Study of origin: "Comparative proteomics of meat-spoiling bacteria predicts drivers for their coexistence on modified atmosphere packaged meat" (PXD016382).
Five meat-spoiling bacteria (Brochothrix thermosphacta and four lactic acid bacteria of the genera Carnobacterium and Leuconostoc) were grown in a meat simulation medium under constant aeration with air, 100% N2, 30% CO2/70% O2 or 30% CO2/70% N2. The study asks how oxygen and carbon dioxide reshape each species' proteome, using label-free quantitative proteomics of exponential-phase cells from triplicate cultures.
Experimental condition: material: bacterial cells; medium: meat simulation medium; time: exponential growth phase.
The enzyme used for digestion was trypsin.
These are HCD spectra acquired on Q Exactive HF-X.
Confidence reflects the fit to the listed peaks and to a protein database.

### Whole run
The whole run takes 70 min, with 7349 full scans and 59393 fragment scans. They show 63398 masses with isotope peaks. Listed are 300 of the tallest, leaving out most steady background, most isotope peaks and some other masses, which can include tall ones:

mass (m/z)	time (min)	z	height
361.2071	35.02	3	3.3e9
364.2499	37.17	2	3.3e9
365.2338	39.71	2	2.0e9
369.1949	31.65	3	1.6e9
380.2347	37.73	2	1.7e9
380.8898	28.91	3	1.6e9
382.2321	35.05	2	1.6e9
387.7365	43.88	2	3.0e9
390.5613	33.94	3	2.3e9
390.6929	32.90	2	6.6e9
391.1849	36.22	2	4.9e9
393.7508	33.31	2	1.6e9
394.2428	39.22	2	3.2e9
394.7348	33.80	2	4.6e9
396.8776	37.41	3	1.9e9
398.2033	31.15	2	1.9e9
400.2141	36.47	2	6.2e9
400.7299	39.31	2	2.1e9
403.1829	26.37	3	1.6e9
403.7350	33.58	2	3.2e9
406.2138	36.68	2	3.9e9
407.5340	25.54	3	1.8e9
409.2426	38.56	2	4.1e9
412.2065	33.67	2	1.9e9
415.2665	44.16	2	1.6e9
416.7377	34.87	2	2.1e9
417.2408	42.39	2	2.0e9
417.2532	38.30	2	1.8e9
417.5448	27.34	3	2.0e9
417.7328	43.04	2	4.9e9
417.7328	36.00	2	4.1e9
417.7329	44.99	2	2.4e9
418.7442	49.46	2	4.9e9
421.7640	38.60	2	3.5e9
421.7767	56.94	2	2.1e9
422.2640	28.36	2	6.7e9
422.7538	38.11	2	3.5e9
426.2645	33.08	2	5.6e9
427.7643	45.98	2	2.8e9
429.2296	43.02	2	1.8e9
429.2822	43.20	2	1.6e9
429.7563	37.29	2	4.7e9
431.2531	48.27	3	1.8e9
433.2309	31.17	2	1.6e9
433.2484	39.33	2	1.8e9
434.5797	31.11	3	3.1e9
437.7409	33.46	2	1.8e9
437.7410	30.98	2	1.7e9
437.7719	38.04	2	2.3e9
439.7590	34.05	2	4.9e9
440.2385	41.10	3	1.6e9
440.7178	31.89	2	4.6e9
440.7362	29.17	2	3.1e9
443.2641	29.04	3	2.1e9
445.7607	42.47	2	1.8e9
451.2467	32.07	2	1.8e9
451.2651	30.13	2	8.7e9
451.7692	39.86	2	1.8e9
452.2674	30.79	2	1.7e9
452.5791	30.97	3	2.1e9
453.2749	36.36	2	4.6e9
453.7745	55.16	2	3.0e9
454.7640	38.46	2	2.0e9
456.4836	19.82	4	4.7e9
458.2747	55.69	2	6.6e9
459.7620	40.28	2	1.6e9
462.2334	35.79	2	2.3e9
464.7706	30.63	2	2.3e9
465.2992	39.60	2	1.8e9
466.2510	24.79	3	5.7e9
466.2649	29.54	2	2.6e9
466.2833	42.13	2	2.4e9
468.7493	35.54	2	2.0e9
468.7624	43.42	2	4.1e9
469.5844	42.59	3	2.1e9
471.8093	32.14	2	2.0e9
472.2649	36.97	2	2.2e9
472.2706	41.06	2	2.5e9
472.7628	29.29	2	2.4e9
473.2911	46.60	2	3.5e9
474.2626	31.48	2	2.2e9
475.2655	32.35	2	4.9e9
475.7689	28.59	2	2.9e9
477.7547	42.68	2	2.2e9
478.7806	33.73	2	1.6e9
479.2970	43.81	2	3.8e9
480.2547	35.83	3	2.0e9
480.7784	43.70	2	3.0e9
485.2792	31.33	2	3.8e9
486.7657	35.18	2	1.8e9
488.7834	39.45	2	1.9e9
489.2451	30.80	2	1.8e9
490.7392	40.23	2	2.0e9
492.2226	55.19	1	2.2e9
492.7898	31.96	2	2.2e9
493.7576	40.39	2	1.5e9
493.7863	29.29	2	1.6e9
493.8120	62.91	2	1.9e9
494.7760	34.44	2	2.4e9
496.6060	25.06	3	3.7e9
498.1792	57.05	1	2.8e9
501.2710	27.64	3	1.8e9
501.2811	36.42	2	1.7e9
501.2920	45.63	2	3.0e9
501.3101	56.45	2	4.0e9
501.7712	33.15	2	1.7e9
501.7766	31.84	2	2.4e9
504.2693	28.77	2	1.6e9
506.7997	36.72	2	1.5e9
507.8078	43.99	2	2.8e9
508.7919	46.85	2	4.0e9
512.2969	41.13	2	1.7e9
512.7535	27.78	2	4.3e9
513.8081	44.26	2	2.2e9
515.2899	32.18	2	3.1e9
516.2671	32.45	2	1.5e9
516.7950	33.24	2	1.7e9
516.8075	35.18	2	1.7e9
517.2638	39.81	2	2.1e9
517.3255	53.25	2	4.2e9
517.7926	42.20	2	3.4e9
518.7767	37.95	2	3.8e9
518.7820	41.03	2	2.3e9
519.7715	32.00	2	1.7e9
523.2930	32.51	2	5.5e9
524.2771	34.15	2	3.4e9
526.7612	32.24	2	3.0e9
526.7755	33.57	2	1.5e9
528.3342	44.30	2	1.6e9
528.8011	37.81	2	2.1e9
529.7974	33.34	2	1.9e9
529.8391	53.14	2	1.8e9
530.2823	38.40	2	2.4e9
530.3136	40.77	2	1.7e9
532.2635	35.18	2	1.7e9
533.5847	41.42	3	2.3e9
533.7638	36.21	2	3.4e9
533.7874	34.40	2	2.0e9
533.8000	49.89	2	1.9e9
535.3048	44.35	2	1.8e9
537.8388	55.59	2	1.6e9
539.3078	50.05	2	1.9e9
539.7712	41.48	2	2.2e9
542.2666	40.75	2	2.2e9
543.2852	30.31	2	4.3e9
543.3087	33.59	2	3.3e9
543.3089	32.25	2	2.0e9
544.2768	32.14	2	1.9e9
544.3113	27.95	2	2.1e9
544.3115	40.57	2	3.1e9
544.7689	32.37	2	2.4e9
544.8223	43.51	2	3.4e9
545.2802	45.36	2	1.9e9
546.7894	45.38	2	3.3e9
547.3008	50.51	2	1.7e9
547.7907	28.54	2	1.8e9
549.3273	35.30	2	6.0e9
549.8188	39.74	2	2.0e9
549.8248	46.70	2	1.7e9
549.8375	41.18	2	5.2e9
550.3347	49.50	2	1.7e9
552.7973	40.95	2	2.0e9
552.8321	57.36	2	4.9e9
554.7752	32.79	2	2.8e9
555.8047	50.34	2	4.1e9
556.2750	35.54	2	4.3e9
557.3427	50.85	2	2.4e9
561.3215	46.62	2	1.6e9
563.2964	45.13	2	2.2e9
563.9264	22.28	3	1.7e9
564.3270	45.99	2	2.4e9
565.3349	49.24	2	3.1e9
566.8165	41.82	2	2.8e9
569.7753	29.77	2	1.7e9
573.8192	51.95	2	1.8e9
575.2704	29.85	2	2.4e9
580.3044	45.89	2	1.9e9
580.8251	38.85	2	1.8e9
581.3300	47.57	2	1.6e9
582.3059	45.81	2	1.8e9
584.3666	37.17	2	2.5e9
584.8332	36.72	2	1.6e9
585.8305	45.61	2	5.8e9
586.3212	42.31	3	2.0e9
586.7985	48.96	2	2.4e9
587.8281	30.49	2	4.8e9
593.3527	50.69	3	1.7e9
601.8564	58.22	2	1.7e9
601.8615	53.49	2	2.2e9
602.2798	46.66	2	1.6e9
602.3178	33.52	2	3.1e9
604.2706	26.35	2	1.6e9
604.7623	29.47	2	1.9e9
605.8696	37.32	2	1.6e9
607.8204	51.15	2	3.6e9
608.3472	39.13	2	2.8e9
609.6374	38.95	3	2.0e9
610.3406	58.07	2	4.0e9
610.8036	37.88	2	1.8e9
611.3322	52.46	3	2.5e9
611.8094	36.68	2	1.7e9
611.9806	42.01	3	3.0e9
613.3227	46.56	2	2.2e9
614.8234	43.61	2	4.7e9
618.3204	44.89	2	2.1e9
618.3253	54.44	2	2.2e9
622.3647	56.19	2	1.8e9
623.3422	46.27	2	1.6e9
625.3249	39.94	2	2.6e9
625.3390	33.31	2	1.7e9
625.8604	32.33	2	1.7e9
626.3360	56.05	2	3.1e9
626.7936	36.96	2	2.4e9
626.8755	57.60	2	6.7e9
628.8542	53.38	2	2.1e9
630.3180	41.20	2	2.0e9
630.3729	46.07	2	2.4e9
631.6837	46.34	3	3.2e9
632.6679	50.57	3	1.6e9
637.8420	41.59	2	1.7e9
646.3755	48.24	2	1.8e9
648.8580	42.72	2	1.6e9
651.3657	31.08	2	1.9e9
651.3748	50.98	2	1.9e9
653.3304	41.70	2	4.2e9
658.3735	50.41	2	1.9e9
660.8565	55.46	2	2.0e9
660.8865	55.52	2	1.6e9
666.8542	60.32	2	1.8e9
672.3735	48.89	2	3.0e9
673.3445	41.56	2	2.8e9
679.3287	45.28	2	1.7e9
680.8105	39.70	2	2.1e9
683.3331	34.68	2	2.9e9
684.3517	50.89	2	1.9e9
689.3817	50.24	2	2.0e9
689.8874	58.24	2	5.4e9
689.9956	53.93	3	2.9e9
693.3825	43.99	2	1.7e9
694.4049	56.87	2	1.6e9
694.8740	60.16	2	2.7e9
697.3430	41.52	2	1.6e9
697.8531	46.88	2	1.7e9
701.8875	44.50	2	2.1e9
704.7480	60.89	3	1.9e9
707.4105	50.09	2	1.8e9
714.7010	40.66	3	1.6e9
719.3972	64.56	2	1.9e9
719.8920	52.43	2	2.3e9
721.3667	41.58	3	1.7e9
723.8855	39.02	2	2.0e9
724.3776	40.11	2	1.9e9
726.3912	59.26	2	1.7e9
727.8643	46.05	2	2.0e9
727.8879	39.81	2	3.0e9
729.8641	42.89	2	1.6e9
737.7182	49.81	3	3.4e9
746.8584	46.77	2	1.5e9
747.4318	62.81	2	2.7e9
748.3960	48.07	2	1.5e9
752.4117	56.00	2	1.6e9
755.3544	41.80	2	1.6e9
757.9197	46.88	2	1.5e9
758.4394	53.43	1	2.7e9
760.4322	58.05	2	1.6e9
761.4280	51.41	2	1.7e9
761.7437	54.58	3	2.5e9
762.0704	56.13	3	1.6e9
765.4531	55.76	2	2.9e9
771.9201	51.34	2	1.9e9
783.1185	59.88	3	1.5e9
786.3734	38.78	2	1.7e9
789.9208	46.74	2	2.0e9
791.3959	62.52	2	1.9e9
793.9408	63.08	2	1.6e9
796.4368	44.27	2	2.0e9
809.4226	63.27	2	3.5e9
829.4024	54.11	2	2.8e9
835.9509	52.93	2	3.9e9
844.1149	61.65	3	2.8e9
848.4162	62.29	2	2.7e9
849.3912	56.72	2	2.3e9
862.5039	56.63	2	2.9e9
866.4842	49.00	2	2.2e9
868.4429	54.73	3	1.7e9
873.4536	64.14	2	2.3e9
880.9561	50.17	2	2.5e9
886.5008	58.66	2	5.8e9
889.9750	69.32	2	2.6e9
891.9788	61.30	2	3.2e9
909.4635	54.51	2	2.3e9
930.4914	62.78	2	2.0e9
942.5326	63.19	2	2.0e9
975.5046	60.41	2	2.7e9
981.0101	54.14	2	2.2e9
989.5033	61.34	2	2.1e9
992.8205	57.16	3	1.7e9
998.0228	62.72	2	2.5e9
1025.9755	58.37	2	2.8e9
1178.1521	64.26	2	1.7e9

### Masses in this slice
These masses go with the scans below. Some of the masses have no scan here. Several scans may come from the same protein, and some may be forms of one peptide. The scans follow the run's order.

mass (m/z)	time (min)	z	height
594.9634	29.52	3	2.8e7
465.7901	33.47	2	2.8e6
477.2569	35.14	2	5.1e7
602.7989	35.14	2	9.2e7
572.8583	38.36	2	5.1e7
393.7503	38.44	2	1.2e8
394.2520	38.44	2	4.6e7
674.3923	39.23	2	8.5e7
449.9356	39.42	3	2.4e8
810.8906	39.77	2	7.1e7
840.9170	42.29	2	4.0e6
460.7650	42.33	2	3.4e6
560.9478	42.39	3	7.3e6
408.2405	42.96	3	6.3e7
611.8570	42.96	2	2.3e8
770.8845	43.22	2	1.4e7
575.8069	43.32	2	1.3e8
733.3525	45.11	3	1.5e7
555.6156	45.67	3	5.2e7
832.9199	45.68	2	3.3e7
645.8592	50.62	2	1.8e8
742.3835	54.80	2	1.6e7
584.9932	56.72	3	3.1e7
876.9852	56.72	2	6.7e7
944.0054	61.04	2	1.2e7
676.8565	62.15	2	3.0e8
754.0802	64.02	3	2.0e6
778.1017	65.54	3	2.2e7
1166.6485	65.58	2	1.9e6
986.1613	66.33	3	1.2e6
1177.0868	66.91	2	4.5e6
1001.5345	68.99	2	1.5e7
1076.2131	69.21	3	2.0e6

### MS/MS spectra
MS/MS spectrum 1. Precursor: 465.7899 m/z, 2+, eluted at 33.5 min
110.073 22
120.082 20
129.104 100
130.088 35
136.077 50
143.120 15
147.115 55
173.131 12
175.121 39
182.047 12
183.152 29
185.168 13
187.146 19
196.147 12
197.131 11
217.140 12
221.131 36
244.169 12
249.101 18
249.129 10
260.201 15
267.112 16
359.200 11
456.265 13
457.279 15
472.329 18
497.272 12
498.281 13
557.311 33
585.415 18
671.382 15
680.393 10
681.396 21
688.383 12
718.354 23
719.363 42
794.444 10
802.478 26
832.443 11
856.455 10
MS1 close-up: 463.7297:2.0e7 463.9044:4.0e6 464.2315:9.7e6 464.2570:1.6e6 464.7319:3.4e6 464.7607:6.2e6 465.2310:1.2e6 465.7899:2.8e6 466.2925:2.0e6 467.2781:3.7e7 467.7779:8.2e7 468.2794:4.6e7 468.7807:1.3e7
Proposed sequence: KGLTN[Deamidated]GVIK - possible
Source protein: Carbohydrate ABC transporter permease (C122C_0021, A0A9Q3SYW1), if the peptide is right
Fragment annotation: 129.10 = y1-H2O, 130.09 = y1-NH3, 147.12 = y1, 260.20 = y2, 457.28 = precursor-NH3++, 497.27 = b5-H2O, 671.38 = b7, 802.48 = y8

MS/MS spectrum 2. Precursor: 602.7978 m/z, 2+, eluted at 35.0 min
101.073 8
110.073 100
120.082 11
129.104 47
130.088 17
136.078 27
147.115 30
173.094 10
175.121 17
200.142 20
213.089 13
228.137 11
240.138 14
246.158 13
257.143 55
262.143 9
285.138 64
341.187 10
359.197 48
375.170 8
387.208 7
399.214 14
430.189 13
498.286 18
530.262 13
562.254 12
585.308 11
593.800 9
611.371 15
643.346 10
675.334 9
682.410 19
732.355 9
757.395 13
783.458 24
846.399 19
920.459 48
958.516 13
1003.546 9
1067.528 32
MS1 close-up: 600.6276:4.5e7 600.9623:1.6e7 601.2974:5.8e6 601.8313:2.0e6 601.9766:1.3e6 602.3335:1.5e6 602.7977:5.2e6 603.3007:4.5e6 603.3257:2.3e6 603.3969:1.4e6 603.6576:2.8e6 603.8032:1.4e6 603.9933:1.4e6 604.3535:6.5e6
Proposed sequence: HFYNLGNPDK - confident
Source protein: Oleate hydratase (C122C_0395, A0ABM9V284)
Fragment annotation: 110.07 = imm H, 120.08 = imm F, 129.10 = y1-H2O, 130.09 = y1-NH3, 136.08 = imm Y, 147.12 = y1, 200.14 = int. NL-CO, 213.09 = int. PD, 228.14 = int. NL, 257.14 = a2, 262.14 = y2, 285.14 = b2, 341.19 = y3-H2O, 359.20 = y3, 430.19 = b3-H2O, 530.26 = y5, 643.35 = y6, 675.33 = b5, 732.36 = b6, 757.40 = y7, 846.40 = b7, 920.46 = y8, 1067.53 = y9
Probable second peptide in the scan: EAGYTAIVSHR [z=2] - 175.12 = y1, 399.21 = y3, 498.29 = y4, 611.37 = y5, 682.41 = y6, 783.46 = y7, 1003.55 = y9

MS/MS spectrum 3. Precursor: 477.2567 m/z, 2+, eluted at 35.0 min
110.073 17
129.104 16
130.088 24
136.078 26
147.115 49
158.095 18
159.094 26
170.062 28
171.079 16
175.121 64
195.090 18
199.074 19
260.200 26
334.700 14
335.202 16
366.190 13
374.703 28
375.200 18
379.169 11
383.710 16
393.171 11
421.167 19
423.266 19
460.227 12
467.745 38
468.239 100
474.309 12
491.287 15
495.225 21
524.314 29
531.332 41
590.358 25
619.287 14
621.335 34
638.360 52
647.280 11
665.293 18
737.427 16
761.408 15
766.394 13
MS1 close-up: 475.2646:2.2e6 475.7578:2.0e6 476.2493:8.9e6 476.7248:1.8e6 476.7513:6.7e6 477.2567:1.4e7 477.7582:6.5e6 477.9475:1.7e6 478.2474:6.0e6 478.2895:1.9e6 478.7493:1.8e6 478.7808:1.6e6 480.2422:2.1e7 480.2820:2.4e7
Proposed sequence: ESVNTYIK - confident
Source protein: Amino acid permease (C122C_0186, A0A9Q3SX83)
Fragment annotation: 129.10 = y1-H2O, 130.09 = y1-NH3, 136.08 = imm Y, 147.12 = y1, 199.07 = b2-H2O, 260.20 = y2, 379.17 = int. NTY, 423.27 = y3, 524.31 = y4, 621.34 = y5-NH3, 638.36 = y5, 737.43 = y6

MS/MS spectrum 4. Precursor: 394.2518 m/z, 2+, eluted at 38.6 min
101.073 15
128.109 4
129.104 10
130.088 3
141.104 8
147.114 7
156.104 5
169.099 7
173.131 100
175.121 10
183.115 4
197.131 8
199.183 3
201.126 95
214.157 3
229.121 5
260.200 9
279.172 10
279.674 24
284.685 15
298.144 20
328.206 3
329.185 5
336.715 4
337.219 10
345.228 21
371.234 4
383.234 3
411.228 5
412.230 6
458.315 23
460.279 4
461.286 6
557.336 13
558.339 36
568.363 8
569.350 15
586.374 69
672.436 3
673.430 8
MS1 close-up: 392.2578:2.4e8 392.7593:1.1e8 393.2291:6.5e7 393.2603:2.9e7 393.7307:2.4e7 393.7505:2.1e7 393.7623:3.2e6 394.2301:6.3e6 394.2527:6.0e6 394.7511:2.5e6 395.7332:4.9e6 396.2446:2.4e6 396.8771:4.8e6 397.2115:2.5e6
Proposed sequence: TVQIGLR selected as M+1 - probable
Source protein: Carbohydrate ABC transporter permease (C122C_0021, A0A9Q3SYW1)
Fragment annotation: 101.07 = imm Q, 173.13 = a2, 175.12 = y1, 183.12 = b2-H2O, 201.13 = b2, 328.21 = y3-NH3, 329.19 = b3, 345.23 = y3, 458.32 = y4, 569.35 = y5-NH3, 586.37 = y5

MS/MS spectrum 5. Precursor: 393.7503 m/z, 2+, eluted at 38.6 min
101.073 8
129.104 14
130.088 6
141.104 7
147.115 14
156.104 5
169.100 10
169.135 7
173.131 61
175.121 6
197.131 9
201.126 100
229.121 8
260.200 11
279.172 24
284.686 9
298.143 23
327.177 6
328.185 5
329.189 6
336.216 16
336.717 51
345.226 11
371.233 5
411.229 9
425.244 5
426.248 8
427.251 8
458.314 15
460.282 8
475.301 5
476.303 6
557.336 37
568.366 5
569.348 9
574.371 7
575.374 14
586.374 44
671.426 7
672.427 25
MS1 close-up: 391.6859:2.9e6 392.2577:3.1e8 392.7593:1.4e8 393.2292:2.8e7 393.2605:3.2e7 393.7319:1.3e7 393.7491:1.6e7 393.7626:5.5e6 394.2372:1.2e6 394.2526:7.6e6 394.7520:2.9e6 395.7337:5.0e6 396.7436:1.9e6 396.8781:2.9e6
Proposed sequence: TVQIGLR - likely
Source protein: Carbohydrate ABC transporter permease (C122C_0021, A0A9Q3SYW1), if the peptide is right
Fragment annotation: 101.07 = imm Q, 173.13 = a2, 175.12 = y1, 201.13 = b2, 329.19 = b3, 345.23 = y3, 425.24 = b4-NH3, 458.31 = y4, 569.35 = y5-NH3, 586.37 = y5

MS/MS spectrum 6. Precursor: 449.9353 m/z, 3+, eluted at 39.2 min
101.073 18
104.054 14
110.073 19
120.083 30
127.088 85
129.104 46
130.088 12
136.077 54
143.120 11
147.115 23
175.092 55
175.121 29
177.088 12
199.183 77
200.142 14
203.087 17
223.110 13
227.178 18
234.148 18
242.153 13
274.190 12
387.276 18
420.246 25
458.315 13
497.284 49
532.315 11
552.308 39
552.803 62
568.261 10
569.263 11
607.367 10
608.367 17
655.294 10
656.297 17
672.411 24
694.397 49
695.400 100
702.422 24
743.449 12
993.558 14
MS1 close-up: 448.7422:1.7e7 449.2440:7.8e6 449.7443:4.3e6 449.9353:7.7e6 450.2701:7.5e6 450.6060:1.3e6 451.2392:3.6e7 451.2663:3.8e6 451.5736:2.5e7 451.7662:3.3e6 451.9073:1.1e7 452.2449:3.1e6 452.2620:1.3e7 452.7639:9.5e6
Proposed sequence: LLQPGHGILNASK - confident
Source protein: Oleate hydratase (C122C_0395, A0ABM9V284)
Fragment annotation: 101.07 = imm Q, 110.07 = imm H, 129.10 = y1-H2O, 130.09 = y1-NH3, 147.12 = y1, 199.18 = a2, 227.18 = b2, 234.15 = y2, 420.25 = y8++, 497.28 = y10++, 532.32 = y5, 552.31 = y11-H2O++, 552.80 = y11-NH3++, 702.42 = y7, 993.56 = y10

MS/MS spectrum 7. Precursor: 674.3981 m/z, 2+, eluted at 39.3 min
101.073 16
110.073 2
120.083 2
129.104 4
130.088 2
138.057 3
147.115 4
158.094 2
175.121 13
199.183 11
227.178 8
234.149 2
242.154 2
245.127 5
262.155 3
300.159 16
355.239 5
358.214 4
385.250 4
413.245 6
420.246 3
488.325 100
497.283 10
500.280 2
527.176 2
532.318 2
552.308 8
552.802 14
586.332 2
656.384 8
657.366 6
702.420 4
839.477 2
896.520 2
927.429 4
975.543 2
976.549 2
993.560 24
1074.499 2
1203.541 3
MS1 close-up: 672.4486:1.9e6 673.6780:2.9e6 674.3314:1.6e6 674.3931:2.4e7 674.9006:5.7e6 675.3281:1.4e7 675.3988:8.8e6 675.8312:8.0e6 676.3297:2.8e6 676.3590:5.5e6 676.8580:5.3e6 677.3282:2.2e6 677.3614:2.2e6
Same neutral mass as scan 6, in a different charge state and at about the same time. The peaks in common include that scan's b2, y1, y2, y5, y7, y8++, y10 and y10++.
Proposed sequence: LLQPGHGILNASK - confident
Source protein: Oleate hydratase (C122C_0395, A0ABM9V284)
Fragment annotation: 101.07 = imm Q, 110.07 = imm H, 129.10 = y1-H2O, 130.09 = y1-NH3, 147.12 = y1, 199.18 = a2, 227.18 = b2, 234.15 = y2, 355.24 = b3, 420.25 = y8++, 497.28 = y10++, 532.32 = y5, 552.31 = y11-H2O++, 552.80 = y11-NH3++, 702.42 = y7, 839.48 = y8, 975.54 = y10-H2O, 976.55 = y10-H2O isotope, 993.56 = y10

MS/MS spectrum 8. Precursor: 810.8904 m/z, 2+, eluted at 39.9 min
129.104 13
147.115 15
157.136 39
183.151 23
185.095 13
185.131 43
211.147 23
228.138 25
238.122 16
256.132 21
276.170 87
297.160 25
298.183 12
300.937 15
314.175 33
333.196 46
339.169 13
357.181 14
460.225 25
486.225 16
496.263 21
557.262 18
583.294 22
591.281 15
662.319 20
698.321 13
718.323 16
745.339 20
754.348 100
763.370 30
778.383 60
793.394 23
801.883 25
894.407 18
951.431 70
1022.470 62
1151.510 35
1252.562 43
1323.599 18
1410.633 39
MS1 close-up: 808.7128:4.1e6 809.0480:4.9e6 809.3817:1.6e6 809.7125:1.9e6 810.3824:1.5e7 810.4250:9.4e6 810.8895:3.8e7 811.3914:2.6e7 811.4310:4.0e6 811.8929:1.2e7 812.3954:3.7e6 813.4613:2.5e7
Proposed sequence: IPSATEAGMTAAEDTR - confident
Source protein: Oleate hydratase (C122C_0395, A0ABM9V284)
Fragment annotation: 183.15 = a2, 185.10 = int. PS, 211.15 = b2, 238.12 = int. PSA-H2O, 256.13 = int. PSA, 276.17 = y2, 298.18 = b3, 357.18 = int. PSAT, 486.23 = int. PSATE, 557.26 = int. PSATEA, 591.28 = y5, 662.32 = y6, 745.34 = y15-H2O++, 754.35 = y15++, 763.37 = y7, 801.88 = precursor-H2O++, 894.41 = y8, 951.43 = y9, 1022.47 = y10, 1151.51 = y11, 1252.56 = y12, 1323.60 = y13, 1410.63 = y14

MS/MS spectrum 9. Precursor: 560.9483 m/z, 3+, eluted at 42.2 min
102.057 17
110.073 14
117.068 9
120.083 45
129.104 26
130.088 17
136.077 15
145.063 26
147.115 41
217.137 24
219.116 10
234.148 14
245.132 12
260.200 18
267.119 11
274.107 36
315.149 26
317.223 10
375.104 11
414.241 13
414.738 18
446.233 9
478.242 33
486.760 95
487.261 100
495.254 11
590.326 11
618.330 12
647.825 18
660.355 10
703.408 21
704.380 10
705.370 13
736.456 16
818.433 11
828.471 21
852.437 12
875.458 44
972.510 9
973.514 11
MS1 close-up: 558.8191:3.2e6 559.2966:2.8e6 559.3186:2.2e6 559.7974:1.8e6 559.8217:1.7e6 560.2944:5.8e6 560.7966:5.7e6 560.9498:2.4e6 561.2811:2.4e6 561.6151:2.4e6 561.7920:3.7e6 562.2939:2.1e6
Proposed sequence: SGEIAAYHFAGVPM[Oxidation]SK - confident
Source protein: Oleate hydratase (C122C_0395, A0ABM9V284)
Fragment annotation: 102.06 = imm E, 110.07 = imm H, 117.07 = a2, 120.08 = imm F, 129.10 = y1-H2O, 130.09 = y1-NH3, 136.08 = imm Y, 145.06 = b2, 147.12 = y1, 234.15 = y2, 274.11 = b3, 414.24 = y4-CH4SO, 478.24 = y4, 495.25 = y9++, 647.83 = y12++, 705.37 = y7, 852.44 = y8

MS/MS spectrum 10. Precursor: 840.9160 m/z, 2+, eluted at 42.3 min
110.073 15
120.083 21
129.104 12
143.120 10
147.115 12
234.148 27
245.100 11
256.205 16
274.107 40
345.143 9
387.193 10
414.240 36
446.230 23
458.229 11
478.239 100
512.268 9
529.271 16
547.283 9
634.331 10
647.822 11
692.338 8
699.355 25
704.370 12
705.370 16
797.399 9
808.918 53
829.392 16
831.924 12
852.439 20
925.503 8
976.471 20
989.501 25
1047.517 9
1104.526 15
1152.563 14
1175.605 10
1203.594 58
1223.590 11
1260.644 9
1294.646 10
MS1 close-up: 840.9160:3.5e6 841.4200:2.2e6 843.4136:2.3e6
The same neutral mass as scan 9, at another charge and at about the same time. Shared peaks include scan 9's b3, y1, y2, y4, y7, y8 and y12++.
Proposed sequence: SGEIAAYHFAGVPM[Oxidation]SK - confident
Source protein: Oleate hydratase (C122C_0395, A0ABM9V284)
Fragment annotation: 110.07 = imm H, 120.08 = imm F, 129.10 = y1-H2O, 147.12 = y1, 234.15 = y2, 245.10 = int. PM[Oxidation], 274.11 = b3, 387.19 = b4, 414.24 = y4-CH4SO, 458.23 = b5, 478.24 = y4, 529.27 = b6, 634.33 = y6, 647.82 = y12++, 692.34 = b7, 704.37 = y13++, 705.37 = y7, 797.40 = y15++, 808.92 = precursor-CH4SO++, 829.39 = b8, 852.44 = y8, 925.50 = y9-CH4SO, 976.47 = b9, 989.50 = y9, 1104.53 = b11, 1152.56 = y10, 1175.61 = a12, 1203.59 = b12, 1223.59 = y11, 1294.65 = y12

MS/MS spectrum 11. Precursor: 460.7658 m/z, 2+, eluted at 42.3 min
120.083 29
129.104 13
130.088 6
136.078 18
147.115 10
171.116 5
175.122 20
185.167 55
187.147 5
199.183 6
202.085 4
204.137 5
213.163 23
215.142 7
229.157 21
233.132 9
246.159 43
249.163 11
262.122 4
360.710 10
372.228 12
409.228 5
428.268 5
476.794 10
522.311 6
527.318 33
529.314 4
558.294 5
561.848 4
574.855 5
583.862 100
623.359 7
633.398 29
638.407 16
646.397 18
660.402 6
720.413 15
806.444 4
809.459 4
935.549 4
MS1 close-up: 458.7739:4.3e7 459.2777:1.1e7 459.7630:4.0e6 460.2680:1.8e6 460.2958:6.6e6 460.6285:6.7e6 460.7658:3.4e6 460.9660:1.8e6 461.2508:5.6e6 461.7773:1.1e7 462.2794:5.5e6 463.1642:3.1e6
Proposed sequence: PYLELTGK - possible
Source protein: Oleate hydratase (C122C_0395, A0ABM9V284), if the peptide is right
Fragment annotation: 129.10 = y1-H2O, 130.09 = y1-NH3, 136.08 = imm Y, 147.12 = y1, 204.14 = y2, 233.13 = a2, 660.40 = y6, 806.44 = y7-NH3

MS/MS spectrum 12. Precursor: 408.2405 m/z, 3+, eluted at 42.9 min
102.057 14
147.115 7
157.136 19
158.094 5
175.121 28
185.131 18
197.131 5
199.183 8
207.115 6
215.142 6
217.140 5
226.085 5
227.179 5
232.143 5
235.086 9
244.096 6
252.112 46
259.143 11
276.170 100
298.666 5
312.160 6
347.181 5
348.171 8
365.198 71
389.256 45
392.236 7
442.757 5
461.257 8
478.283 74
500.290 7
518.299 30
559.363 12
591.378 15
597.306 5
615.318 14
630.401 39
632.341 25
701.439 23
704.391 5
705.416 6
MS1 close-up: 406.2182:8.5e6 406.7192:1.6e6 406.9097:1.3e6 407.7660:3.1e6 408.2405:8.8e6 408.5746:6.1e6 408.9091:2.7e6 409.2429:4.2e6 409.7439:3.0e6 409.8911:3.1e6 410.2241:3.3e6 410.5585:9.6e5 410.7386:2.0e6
Proposed sequence: NHLLLNEITR - confident
Source protein: Oleate hydratase (C122C_0395, A0ABM9V284)
Fragment annotation: 102.06 = imm E, 158.09 = y1-NH3, 175.12 = y1, 197.13 = int. IT-H2O, 199.18 = int. LL-CO, 215.14 = int. IT, 226.09 = int. NE-H2O, 227.18 = int. LL, 235.09 = b2-NH3, 244.10 = int. NE, 252.11 = b2, 259.14 = y2-NH3, 276.17 = y2, 348.17 = b3-NH3, 365.20 = b3, 389.26 = y3, 461.26 = b4-NH3, 478.28 = b4, 500.29 = y4-H2O, 518.30 = y4, 615.32 = y5-NH3, 632.34 = y5, 705.42 = b6

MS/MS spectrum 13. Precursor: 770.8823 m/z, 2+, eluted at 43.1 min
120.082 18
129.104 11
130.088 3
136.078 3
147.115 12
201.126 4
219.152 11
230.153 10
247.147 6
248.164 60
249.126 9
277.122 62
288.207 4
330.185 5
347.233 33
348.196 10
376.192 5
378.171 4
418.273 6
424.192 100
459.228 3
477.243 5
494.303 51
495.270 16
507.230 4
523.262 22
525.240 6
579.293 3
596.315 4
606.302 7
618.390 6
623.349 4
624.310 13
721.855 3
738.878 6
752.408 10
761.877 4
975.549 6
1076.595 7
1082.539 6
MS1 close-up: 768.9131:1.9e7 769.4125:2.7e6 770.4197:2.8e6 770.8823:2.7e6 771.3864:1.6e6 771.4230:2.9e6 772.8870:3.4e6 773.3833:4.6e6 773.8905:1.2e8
Proposed sequence: ETSM[Oxidation]TDEITVTGLK - probable
Source protein: Oleate hydratase (C122C_0395, A0ABM9V284)
Fragment annotation: 129.10 = y1-H2O, 130.09 = y1-NH3, 147.12 = y1, 418.27 = y4, 618.39 = y6, 761.88 = precursor-H2O++, 975.55 = y9, 1076.60 = y10

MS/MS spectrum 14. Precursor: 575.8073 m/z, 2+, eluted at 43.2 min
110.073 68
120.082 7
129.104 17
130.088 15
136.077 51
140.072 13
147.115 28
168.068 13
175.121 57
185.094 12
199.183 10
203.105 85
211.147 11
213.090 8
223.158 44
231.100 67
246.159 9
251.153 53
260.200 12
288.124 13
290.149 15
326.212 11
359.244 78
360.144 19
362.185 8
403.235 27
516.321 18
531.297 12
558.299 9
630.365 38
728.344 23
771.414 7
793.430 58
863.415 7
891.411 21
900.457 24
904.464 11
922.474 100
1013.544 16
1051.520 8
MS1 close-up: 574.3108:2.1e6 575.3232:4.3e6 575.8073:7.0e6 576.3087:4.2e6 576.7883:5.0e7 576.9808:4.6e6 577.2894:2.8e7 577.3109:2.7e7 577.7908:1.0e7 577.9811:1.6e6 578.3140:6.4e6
Proposed sequence: HLEFSNYIK - confident
Source protein: Carbohydrate ABC transporter permease (C122C_0021, A0A9Q3SYW1)
Fragment annotation: 110.07 = imm H, 120.08 = imm F, 129.10 = y1-H2O, 130.09 = y1-NH3, 136.08 = imm Y, 147.12 = y1, 223.16 = a2, 251.15 = b2, 260.20 = y2, 362.19 = b3-H2O, 728.34 = b6, 771.41 = y6, 863.42 = a7, 891.41 = b7, 900.46 = y7, 1013.54 = y8

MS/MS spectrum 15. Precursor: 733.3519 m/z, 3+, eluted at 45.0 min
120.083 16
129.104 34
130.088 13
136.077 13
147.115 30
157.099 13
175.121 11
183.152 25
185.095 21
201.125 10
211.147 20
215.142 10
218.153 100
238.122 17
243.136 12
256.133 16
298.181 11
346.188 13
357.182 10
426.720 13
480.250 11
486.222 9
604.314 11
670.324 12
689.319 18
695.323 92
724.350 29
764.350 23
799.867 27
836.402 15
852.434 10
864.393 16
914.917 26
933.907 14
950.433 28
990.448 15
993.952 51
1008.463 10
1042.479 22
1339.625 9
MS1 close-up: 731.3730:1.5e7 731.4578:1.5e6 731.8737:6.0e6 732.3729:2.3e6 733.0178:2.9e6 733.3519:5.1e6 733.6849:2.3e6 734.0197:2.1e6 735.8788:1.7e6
Proposed sequence: IPSATEAGMTAAEDTRDFDAK selected as M+1 - confident
Source protein: Oleate hydratase (C122C_0395, A0ABM9V284)
Fragment annotation: 120.08 = imm F, 129.10 = y1-H2O, 130.09 = y1-NH3, 147.12 = y1, 157.10 = int. PS-CO, 183.15 = a2, 185.10 = int. PS, 201.13 = y2-NH3, 211.15 = b2, 218.15 = y2, 238.12 = int. PSA-H2O, 256.13 = int. PSA, 298.18 = b3, 357.18 = int. PSAT, 426.72 = y7++, 480.25 = y4, 486.22 = int. PSATE, 670.32 = y12++, 695.32 = y20+++, 764.35 = y14++, 799.87 = y15++, 852.43 = y7, 864.39 = y16++, 914.92 = y17++, 950.43 = y18++, 990.45 = b19++, 993.95 = y19++, 1042.48 = y20++, 1339.63 = y12

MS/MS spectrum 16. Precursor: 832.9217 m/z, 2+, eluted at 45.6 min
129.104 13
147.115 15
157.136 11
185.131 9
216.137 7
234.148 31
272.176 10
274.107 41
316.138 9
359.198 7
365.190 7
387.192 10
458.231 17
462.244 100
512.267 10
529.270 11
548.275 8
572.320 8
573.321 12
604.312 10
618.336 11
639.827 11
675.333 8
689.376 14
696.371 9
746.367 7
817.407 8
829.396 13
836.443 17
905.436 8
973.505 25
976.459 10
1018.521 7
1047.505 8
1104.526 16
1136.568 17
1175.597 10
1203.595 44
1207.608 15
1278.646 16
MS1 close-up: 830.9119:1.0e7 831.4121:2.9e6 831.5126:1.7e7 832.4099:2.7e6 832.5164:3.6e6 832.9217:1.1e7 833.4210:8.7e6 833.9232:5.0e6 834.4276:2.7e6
Relative to scan 10, the neutral mass is about 15.99 Da lighter. Shared peaks include that scan's b5, b6, b8, b9, b11, b12, y1 and y2. Shifted by that mass: scan 10's y4 to 462.24, y6 to 618.34, y7 to 689.38, y8 to 836.44, y9 to 973.51.
Proposed sequence: SGEIAAYHFAGVPMSK - confident
Source protein: Oleate hydratase (C122C_0395, A0ABM9V284)
Fragment annotation: 129.10 = y1-H2O, 147.12 = y1, 157.14 = int. IA-CO, 185.13 = int. IA, 216.14 = y2-H2O, 234.15 = y2, 274.11 = b3, 316.14 = int. PMS, 359.20 = a4, 365.19 = y3, 387.19 = b4, 458.23 = b5, 462.24 = y4, 529.27 = b6, 604.31 = y11++, 618.34 = y6, 639.83 = y12++, 689.38 = y7, 696.37 = y13++, 829.40 = b8, 836.44 = y8, 973.51 = y9, 976.46 = b9, 1047.51 = b10, 1104.53 = b11, 1136.57 = y10, 1175.60 = a12, 1203.60 = b12, 1207.61 = y11, 1278.65 = y12

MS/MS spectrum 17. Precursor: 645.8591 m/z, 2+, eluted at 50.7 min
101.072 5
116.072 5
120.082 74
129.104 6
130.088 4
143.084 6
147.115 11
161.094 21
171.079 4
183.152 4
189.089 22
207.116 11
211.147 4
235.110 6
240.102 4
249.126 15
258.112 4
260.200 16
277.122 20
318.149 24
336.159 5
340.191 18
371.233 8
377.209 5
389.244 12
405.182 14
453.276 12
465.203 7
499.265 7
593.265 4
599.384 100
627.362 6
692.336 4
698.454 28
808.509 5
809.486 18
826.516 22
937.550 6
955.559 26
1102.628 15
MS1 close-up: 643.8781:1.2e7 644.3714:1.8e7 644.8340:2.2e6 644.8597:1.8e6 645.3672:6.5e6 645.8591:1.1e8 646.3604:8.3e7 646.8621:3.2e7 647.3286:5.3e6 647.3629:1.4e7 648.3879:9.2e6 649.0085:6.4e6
Proposed sequence: TSFEQVPIELK - confident
Source protein: Carbohydrate ABC transporter permease (C122C_0021, A0A9Q3SYW1)
Fragment annotation: 101.07 = imm Q, 120.08 = imm F, 129.10 = y1-H2O, 130.09 = y1-NH3, 147.12 = y1, 161.09 = a2, 171.08 = b2-H2O, 183.15 = int. PI-CO, 189.09 = b2, 207.12 = int. SF-CO, 211.15 = int. PI, 235.11 = int. SF, 240.10 = int. EQ-H2O, 249.13 = int. FE-CO, 258.11 = int. EQ, 260.20 = y2, 277.12 = int. FE, 318.15 = b3-H2O, 336.16 = b3, 340.19 = int. PIE, 371.23 = y3-H2O, 389.24 = y3, 405.18 = int. FEQ, 453.28 = int. PIEL, 465.20 = b4, 593.27 = b5, 599.38 = y5, 692.34 = b6, 698.45 = y6, 808.51 = y7-H2O, 809.49 = y7-NH3, 826.52 = y7, 937.55 = y8-H2O, 955.56 = y8, 1102.63 = y9

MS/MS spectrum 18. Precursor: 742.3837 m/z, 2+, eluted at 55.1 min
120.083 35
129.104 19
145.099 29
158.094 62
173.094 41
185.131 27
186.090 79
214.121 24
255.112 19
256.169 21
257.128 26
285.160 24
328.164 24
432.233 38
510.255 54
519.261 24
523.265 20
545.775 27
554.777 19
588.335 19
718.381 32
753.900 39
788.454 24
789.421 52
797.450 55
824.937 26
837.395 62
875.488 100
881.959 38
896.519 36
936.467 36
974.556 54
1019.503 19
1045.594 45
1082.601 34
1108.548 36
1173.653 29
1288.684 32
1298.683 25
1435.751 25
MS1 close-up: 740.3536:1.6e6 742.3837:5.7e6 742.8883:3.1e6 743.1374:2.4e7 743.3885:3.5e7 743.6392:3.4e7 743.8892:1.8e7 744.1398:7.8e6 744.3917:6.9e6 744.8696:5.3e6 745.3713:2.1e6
Proposed sequence: NASEWVSFTLTTK - probable
Source protein: Oleate hydratase (C122C_0395, A0ABM9V284)
Fragment annotation: 120.08 = imm F, 129.10 = y1-H2O, 158.09 = a2, 186.09 = b2, 255.11 = b3-H2O, 797.45 = y7, 896.52 = y8, 1082.60 = y9, 1298.68 = y11
Probable second peptide in the scan: ATGGVHNAQVTAVNAAAFDQAVSSLRPMGK [z=4] - 173.09 = b2, 432.23 = y4, 523.27 = b6, 588.34 = y5, 788.45 = y7, 875.49 = y8, 974.56 = y9, 1045.59 = y10, 1173.65 = y11, 1288.68 = y12, 1435.75 = y13

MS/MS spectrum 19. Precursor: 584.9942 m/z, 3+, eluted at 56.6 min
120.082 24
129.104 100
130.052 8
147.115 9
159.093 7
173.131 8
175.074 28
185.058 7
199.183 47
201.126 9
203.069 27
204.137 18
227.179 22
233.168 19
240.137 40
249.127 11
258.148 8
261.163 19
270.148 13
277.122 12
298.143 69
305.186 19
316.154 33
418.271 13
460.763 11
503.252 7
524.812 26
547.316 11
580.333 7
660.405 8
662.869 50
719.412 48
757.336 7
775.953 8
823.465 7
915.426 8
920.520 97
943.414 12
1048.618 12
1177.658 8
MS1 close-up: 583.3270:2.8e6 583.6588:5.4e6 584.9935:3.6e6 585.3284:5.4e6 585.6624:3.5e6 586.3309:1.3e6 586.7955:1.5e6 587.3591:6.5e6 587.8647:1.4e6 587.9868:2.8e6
Proposed sequence: DSLLFEKPYLELTGK - confident
Source protein: Oleate hydratase (C122C_0395, A0ABM9V284)
Fragment annotation: 120.08 = imm F, 129.10 = y1-H2O, 147.12 = y1, 175.07 = a2, 185.06 = b2-H2O, 199.18 = int. LL-CO, 201.13 = y4-NH3++, 203.07 = b2, 204.14 = y2, 227.18 = int. LL, 233.17 = int. LF-CO, 240.14 = int. EK-H2O, 249.13 = int. FE-CO, 258.15 = int. EK, 261.16 = int. LF, 277.12 = int. FE, 298.14 = b3-H2O, 305.19 = y3, 316.15 = b3, 418.27 = y4, 460.76 = y8++, 524.81 = y9++, 547.32 = y5, 580.33 = y10-H2O++, 660.41 = y6, 662.87 = y11++, 719.41 = y12++, 775.95 = y13++, 823.47 = y7, 920.52 = y8, 1048.62 = y9, 1177.66 = y10

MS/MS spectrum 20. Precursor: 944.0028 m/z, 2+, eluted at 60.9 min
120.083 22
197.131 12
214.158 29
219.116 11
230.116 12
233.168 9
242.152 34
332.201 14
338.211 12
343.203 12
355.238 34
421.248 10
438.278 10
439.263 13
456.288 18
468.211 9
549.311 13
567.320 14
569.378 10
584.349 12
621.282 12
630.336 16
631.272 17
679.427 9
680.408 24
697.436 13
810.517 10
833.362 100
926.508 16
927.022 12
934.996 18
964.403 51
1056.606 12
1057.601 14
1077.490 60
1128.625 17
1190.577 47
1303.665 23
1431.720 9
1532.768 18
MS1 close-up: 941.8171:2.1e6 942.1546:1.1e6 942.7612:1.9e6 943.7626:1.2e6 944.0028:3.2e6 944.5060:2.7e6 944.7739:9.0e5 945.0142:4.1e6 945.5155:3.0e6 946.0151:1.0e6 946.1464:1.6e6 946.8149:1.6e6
Proposed sequence: QLLTQLILMPDEDETK - confident
Source protein: Oleate hydratase (C122C_0395, A0ABM9V284)
Fragment annotation: 214.16 = a2, 230.12 = int. TQ, 242.15 = b2, 338.21 = b3-NH3, 343.20 = int. LTQ, 355.24 = b3, 438.28 = b4-H2O, 439.26 = b4-NH3, 456.29 = b4, 567.32 = b5-NH3, 584.35 = b5, 621.28 = y5, 679.43 = b6-H2O, 680.41 = b6-NH3, 697.44 = b6, 810.52 = b7, 833.36 = y7, 935.00 = precursor-H2O++, 964.40 = y8, 1077.49 = y9, 1190.58 = y10, 1303.67 = y11, 1431.72 = y12, 1532.77 = y13

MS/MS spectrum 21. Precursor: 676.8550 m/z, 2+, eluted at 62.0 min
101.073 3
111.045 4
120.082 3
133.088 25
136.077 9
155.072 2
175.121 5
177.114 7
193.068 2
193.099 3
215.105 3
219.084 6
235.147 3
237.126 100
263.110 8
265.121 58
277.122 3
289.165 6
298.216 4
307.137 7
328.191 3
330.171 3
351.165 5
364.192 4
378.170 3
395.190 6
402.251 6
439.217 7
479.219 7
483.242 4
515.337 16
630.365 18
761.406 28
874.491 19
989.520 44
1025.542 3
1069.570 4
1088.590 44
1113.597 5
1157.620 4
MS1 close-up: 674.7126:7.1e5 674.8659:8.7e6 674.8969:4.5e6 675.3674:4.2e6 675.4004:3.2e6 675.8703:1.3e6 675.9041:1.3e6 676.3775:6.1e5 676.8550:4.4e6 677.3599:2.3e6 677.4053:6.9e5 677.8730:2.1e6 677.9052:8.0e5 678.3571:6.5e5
Proposed sequence: TYVDLMDLLNR - confident
Source protein: Oleate hydratase (C122C_0395, A0ABM9V284)
Fragment annotation: 136.08 = imm Y, 175.12 = y1, 215.11 = int. VD, 237.13 = a2, 265.12 = b2, 289.17 = y2, 328.19 = int. VDL, 364.19 = b3, 378.17 = int. YVD, 402.25 = y3, 479.22 = b4, 515.34 = y4, 630.37 = y5, 761.41 = y6, 874.49 = y7, 989.52 = y8, 1088.59 = y9

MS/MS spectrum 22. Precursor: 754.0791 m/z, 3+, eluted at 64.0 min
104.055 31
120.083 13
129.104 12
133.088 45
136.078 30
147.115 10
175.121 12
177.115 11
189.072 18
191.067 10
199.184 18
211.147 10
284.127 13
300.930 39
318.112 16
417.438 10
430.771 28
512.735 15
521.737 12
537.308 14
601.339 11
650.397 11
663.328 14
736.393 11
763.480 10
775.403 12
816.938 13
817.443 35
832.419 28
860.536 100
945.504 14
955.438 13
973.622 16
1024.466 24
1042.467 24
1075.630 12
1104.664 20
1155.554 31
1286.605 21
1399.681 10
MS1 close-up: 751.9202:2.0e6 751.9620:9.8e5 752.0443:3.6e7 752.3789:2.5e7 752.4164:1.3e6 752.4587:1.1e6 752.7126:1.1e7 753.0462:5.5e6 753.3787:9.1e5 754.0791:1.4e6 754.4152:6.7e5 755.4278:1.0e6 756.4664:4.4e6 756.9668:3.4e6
Proposed sequence: TRYNQYESIMLPLINYLK selected as M+1 - confident
Source protein: Oleate hydratase (C122C_0395, A0ABM9V284)
Fragment annotation: 104.06 = imm M, 129.10 = y1-H2O, 136.08 = imm Y, 147.12 = y1, 211.15 = int. LP, 430.77 = y7++, 512.74 = b8-H2O++, 521.74 = b8++, 537.31 = y4, 601.34 = int. PLINY, 650.40 = y5, 663.33 = b5, 763.48 = y6, 860.54 = y7, 955.44 = b7, 973.62 = y8, 1024.47 = b8-H2O, 1042.47 = b8, 1104.66 = y9, 1155.55 = b9, 1286.61 = b10, 1399.68 = b11

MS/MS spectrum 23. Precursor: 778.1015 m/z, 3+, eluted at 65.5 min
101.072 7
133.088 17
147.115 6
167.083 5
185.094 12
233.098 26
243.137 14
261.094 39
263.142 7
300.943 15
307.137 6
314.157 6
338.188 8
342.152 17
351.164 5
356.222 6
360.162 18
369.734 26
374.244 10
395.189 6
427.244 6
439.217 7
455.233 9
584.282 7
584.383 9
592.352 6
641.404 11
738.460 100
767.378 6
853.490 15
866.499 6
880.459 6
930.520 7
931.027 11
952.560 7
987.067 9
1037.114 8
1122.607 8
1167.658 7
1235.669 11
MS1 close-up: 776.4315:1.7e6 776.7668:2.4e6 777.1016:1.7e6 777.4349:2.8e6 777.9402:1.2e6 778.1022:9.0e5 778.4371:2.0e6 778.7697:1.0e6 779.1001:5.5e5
Proposed sequence: EMVLELISHLSQVDPGPINIK - confident
Source protein: Oleate hydratase (C122C_0395, A0ABM9V284)
Fragment annotation: 101.07 = imm Q, 147.12 = y1, 233.10 = a2, 243.14 = int. LE, 261.09 = b2, 338.19 = int. ISH, 342.15 = b3-H2O, 356.22 = int. LEL, 360.16 = b3, 369.73 = y7++, 374.24 = y3, 427.24 = y8++, 455.23 = b4-H2O, 584.28 = b5-H2O, 584.38 = y5, 592.35 = int. PGPINI, 641.40 = y6, 738.46 = y7, 853.49 = y8, 930.52 = y17++, 931.03 = y17++ isotope, 952.56 = y9, 987.07 = y18++, 1167.66 = y11

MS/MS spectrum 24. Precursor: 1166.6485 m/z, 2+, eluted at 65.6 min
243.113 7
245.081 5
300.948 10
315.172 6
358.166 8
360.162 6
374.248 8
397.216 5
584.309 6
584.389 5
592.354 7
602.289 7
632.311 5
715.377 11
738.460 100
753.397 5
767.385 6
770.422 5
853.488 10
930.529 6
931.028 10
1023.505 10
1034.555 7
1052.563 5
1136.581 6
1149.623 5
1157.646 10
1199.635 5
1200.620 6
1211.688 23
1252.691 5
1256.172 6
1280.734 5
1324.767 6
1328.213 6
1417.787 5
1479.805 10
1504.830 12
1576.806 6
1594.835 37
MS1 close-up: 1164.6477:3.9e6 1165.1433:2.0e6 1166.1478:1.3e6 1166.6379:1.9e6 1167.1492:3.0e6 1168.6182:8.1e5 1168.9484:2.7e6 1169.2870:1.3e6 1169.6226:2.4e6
The same neutral mass as scan 23, in a different charge state and at about the same time. Recurring here: that scan's b3, y3, y5, y7, y8 and y17++.
Proposed sequence: EMVLELISHLSQVDPGPINIK - probable
Source protein: Oleate hydratase (C122C_0395, A0ABM9V284)
Fragment annotation: 315.17 = int. SQV, 360.16 = b3, 374.25 = y3, 584.39 = y5, 592.35 = int. PGPINI, 602.29 = b5, 715.38 = b6, 738.46 = y7, 853.49 = y8, 930.53 = y17++, 931.03 = y17++ isotope, 1034.56 = b9-H2O, 1052.56 = b9, 1157.65 = precursor-H2O++, 1280.73 = y12, 1417.79 = y13, 1479.81 = b13, 1504.83 = y14, 1594.84 = b14

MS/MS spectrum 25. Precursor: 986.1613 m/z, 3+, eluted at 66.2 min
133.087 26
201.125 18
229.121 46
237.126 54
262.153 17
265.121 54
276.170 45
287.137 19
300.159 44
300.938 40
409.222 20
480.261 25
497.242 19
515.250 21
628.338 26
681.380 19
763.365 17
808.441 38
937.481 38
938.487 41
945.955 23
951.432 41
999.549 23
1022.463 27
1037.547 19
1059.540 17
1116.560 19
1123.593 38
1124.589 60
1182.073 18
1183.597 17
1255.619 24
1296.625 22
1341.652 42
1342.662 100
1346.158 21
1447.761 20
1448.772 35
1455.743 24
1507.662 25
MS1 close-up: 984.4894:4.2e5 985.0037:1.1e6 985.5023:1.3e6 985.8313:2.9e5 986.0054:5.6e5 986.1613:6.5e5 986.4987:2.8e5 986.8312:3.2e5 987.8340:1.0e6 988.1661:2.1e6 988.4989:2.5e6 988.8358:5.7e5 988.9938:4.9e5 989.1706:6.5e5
Proposed sequence: TYVDLMDLLNRIPSATEAGMTAAEDTR selected as M+2 - probable
Source protein: Oleate hydratase (C122C_0395, A0ABM9V284)
Fragment annotation: 237.13 = a2, 265.12 = b2, 276.17 = y2, 287.14 = y5-H2O++, 763.37 = y7, 945.96 = y18++, 951.43 = b8, 1022.46 = y10, 1116.56 = y21++, 1182.07 = y22++, 1447.76 = b12, 1448.77 = b12 isotope, 1507.66 = y15

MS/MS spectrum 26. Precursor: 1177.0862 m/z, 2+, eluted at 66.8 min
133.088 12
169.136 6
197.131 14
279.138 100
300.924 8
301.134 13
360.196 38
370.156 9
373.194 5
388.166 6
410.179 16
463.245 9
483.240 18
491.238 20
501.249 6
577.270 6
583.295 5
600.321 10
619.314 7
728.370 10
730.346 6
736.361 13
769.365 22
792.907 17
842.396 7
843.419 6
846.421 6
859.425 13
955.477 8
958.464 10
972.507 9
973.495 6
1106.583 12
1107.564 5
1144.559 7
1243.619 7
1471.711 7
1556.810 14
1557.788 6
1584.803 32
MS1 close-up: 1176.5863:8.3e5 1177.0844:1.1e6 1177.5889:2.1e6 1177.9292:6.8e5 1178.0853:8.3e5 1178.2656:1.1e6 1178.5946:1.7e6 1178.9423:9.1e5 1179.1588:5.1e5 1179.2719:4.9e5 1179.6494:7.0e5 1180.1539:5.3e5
Proposed sequence: DRESEILDSVVNNIPVYMPY - probable
Source protein: Oleate hydratase (C122C_0395, A0ABM9V284)
Fragment annotation: 169.14 = int. PV-CO, 197.13 = int. PV, 279.14 = y2, 360.20 = int. PVY, 373.19 = a3, 410.18 = y3, 491.24 = int. PVYM, 730.35 = b6, 736.36 = b13++, 769.37 = y6, 792.91 = b14++, 843.42 = b7, 958.46 = b8, 972.51 = b17++, 1144.56 = b10, 1243.62 = b11, 1471.71 = b13, 1556.81 = a14, 1584.80 = b14

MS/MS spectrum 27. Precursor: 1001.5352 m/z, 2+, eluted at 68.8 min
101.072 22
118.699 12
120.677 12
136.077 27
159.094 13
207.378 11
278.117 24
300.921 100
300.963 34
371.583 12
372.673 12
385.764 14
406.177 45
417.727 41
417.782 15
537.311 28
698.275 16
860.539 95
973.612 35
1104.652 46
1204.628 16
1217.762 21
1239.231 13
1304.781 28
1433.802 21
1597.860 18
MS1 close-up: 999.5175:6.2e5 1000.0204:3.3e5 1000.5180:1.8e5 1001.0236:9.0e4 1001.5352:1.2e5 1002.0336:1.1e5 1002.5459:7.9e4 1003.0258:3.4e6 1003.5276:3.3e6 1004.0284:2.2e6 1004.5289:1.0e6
Proposed sequence: YNQYESIMLPLINYLK - confident
Source protein: Oleate hydratase (C122C_0395, A0ABM9V284)
Fragment annotation: 101.07 = imm Q, 136.08 = imm Y, 278.12 = b2, 406.18 = b3, 537.31 = y4, 698.28 = b5, 860.54 = y7, 973.61 = y8, 1104.65 = y9, 1217.76 = y10, 1304.78 = y11, 1433.80 = y12

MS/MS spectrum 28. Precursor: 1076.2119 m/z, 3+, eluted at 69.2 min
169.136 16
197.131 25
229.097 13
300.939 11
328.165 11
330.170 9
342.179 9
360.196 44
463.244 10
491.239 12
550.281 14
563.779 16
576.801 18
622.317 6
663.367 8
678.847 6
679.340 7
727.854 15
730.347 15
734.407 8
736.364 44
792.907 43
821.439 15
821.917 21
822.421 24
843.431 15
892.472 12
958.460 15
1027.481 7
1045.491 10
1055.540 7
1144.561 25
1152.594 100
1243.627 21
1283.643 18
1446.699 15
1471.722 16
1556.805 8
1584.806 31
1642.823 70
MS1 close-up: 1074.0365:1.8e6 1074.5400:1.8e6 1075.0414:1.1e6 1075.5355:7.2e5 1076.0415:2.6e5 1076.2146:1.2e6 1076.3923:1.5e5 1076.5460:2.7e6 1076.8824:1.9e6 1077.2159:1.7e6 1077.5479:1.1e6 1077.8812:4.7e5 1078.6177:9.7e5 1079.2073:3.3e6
Relative to scan 26, the neutral mass is about 873.46 Da heavier. Recurring here: scan 26's b7, b8, b10, b11, b13, b13++, b14 and b14++. Shifted by that mass: scan 26's y2 to 1152.59 (y10 here), y3 to 1283.64 (y11 here), y6 to 1642.82 (y14 here).
Proposed sequence: DRESEILDSVVNNIPVYMPYASALFNNR - confident
Source protein: Oleate hydratase (C122C_0395, A0ABM9V284)
Fragment annotation: 169.14 = int. PV-CO, 197.13 = int. PV, 229.10 = int. NN, 328.17 = int. VNN, 330.17 = int. SEI, 342.18 = int. NNI, 360.20 = int. PVY, 491.24 = int. PVYM, 550.28 = y4, 563.78 = b10-H2O++, 576.80 = y10++, 622.32 = b11++, 663.37 = y5, 679.34 = b12++, 727.85 = b13-NH3++, 730.35 = b6, 734.41 = y6, 736.36 = b13++, 792.91 = b14++, 821.44 = y7, 821.92 = y14++, 822.42 = y14++ isotope, 843.43 = b7, 892.47 = y8, 958.46 = b8, 1027.48 = b9-H2O, 1045.49 = b9, 1055.54 = y9, 1144.56 = b10, 1152.59 = y10, 1243.63 = b11, 1283.64 = y11, 1446.70 = y12, 1471.72 = b13, 1556.81 = a14, 1584.81 = b14, 1642.82 = y14

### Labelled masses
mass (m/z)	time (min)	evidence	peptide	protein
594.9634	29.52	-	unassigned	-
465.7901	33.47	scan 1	KGLTN[Deamidated]GVIK (only a guess)	Carbohydrate ABC transporter permease (A0A9Q3SYW1), if the peptide is right
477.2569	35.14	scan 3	ESVNTYIK	Amino acid permease (A0A9Q3SX83)
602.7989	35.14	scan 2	HFYNLGNPDK	Oleate hydratase (A0ABM9V284)
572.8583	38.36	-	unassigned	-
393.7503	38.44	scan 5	TVQIGLR (uncertain)	Carbohydrate ABC transporter permease (A0A9Q3SYW1), if the peptide is right
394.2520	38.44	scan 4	TVQIGLR selected as M+1	Carbohydrate ABC transporter permease (A0A9Q3SYW1)
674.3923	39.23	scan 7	LLQPGHGILNASK	Oleate hydratase (A0ABM9V284)
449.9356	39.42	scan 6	LLQPGHGILNASK	Oleate hydratase (A0ABM9V284)
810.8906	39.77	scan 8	IPSATEAGMTAAEDTR	Oleate hydratase (A0ABM9V284)
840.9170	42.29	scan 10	SGEIAAYHFAGVPM[Oxidation]SK	Oleate hydratase (A0ABM9V284)
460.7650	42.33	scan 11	PYLELTGK (uncertain)	Oleate hydratase (A0ABM9V284), if the peptide is right
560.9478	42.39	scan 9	SGEIAAYHFAGVPM[Oxidation]SK	Oleate hydratase (A0ABM9V284)
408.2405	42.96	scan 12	NHLLLNEITR	Oleate hydratase (A0ABM9V284)
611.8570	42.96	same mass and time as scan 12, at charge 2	NHLLLNEITR	Oleate hydratase (A0ABM9V284)
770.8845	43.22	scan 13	ETSM[Oxidation]TDEITVTGLK	Oleate hydratase (A0ABM9V284)
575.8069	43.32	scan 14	HLEFSNYIK	Carbohydrate ABC transporter permease (A0A9Q3SYW1)
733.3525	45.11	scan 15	IPSATEAGMTAAEDTRDFDAK selected as M+1	Oleate hydratase (A0ABM9V284)
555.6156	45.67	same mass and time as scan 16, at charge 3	SGEIAAYHFAGVPMSK	Oleate hydratase (A0ABM9V284)
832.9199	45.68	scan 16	SGEIAAYHFAGVPMSK	Oleate hydratase (A0ABM9V284)
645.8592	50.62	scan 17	TSFEQVPIELK	Carbohydrate ABC transporter permease (A0A9Q3SYW1)
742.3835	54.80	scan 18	NASEWVSFTLTTK	Oleate hydratase (A0ABM9V284)
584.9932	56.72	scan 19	DSLLFEKPYLELTGK	Oleate hydratase (A0ABM9V284)
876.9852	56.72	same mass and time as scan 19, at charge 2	DSLLFEKPYLELTGK	Oleate hydratase (A0ABM9V284)
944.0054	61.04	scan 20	QLLTQLILMPDEDETK	Oleate hydratase (A0ABM9V284)
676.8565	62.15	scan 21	TYVDLMDLLNR	Oleate hydratase (A0ABM9V284)
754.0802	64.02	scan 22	TRYNQYESIMLPLINYLK selected as M+1	Oleate hydratase (A0ABM9V284)
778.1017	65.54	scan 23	EMVLELISHLSQVDPGPINIK	Oleate hydratase (A0ABM9V284)
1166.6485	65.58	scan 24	EMVLELISHLSQVDPGPINIK	Oleate hydratase (A0ABM9V284)
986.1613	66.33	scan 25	TYVDLMDLLNRIPSATEAGMTAAEDTR selected as M+2	Oleate hydratase (A0ABM9V284)
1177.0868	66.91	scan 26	DRESEILDSVVNNIPVYMPY	Oleate hydratase (A0ABM9V284)
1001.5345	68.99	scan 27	YNQYESIMLPLINYLK	Oleate hydratase (A0ABM9V284)
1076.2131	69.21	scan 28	DRESEILDSVVNNIPVYMPYASALFNNR	Oleate hydratase (A0ABM9V284)

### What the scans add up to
- Scans 2, 6, 7, 8, 9, 10, 12, 13, 15, 16, 18, 19, 20, 21, 22, 23, 24, 25, 26, 27 and 28: 17 peptides of Oleate hydratase (C122C_0395, A0ABM9V284). These scans cover residues 81-112, 121-133, 142-157, 220-237, 256-269, 328-337, 343-365, 424-487 and 526-541 of its 564 residues. Scan 11 may belong here too.
- Scans 4, 14 and 17: 3 peptides of Carbohydrate ABC transporter permease (C122C_0021, A0A9Q3SYW1). These scans cover residues 49-57, 155-165 and 220-226 of its 272 residues. Scans 1 and 5 may belong here too.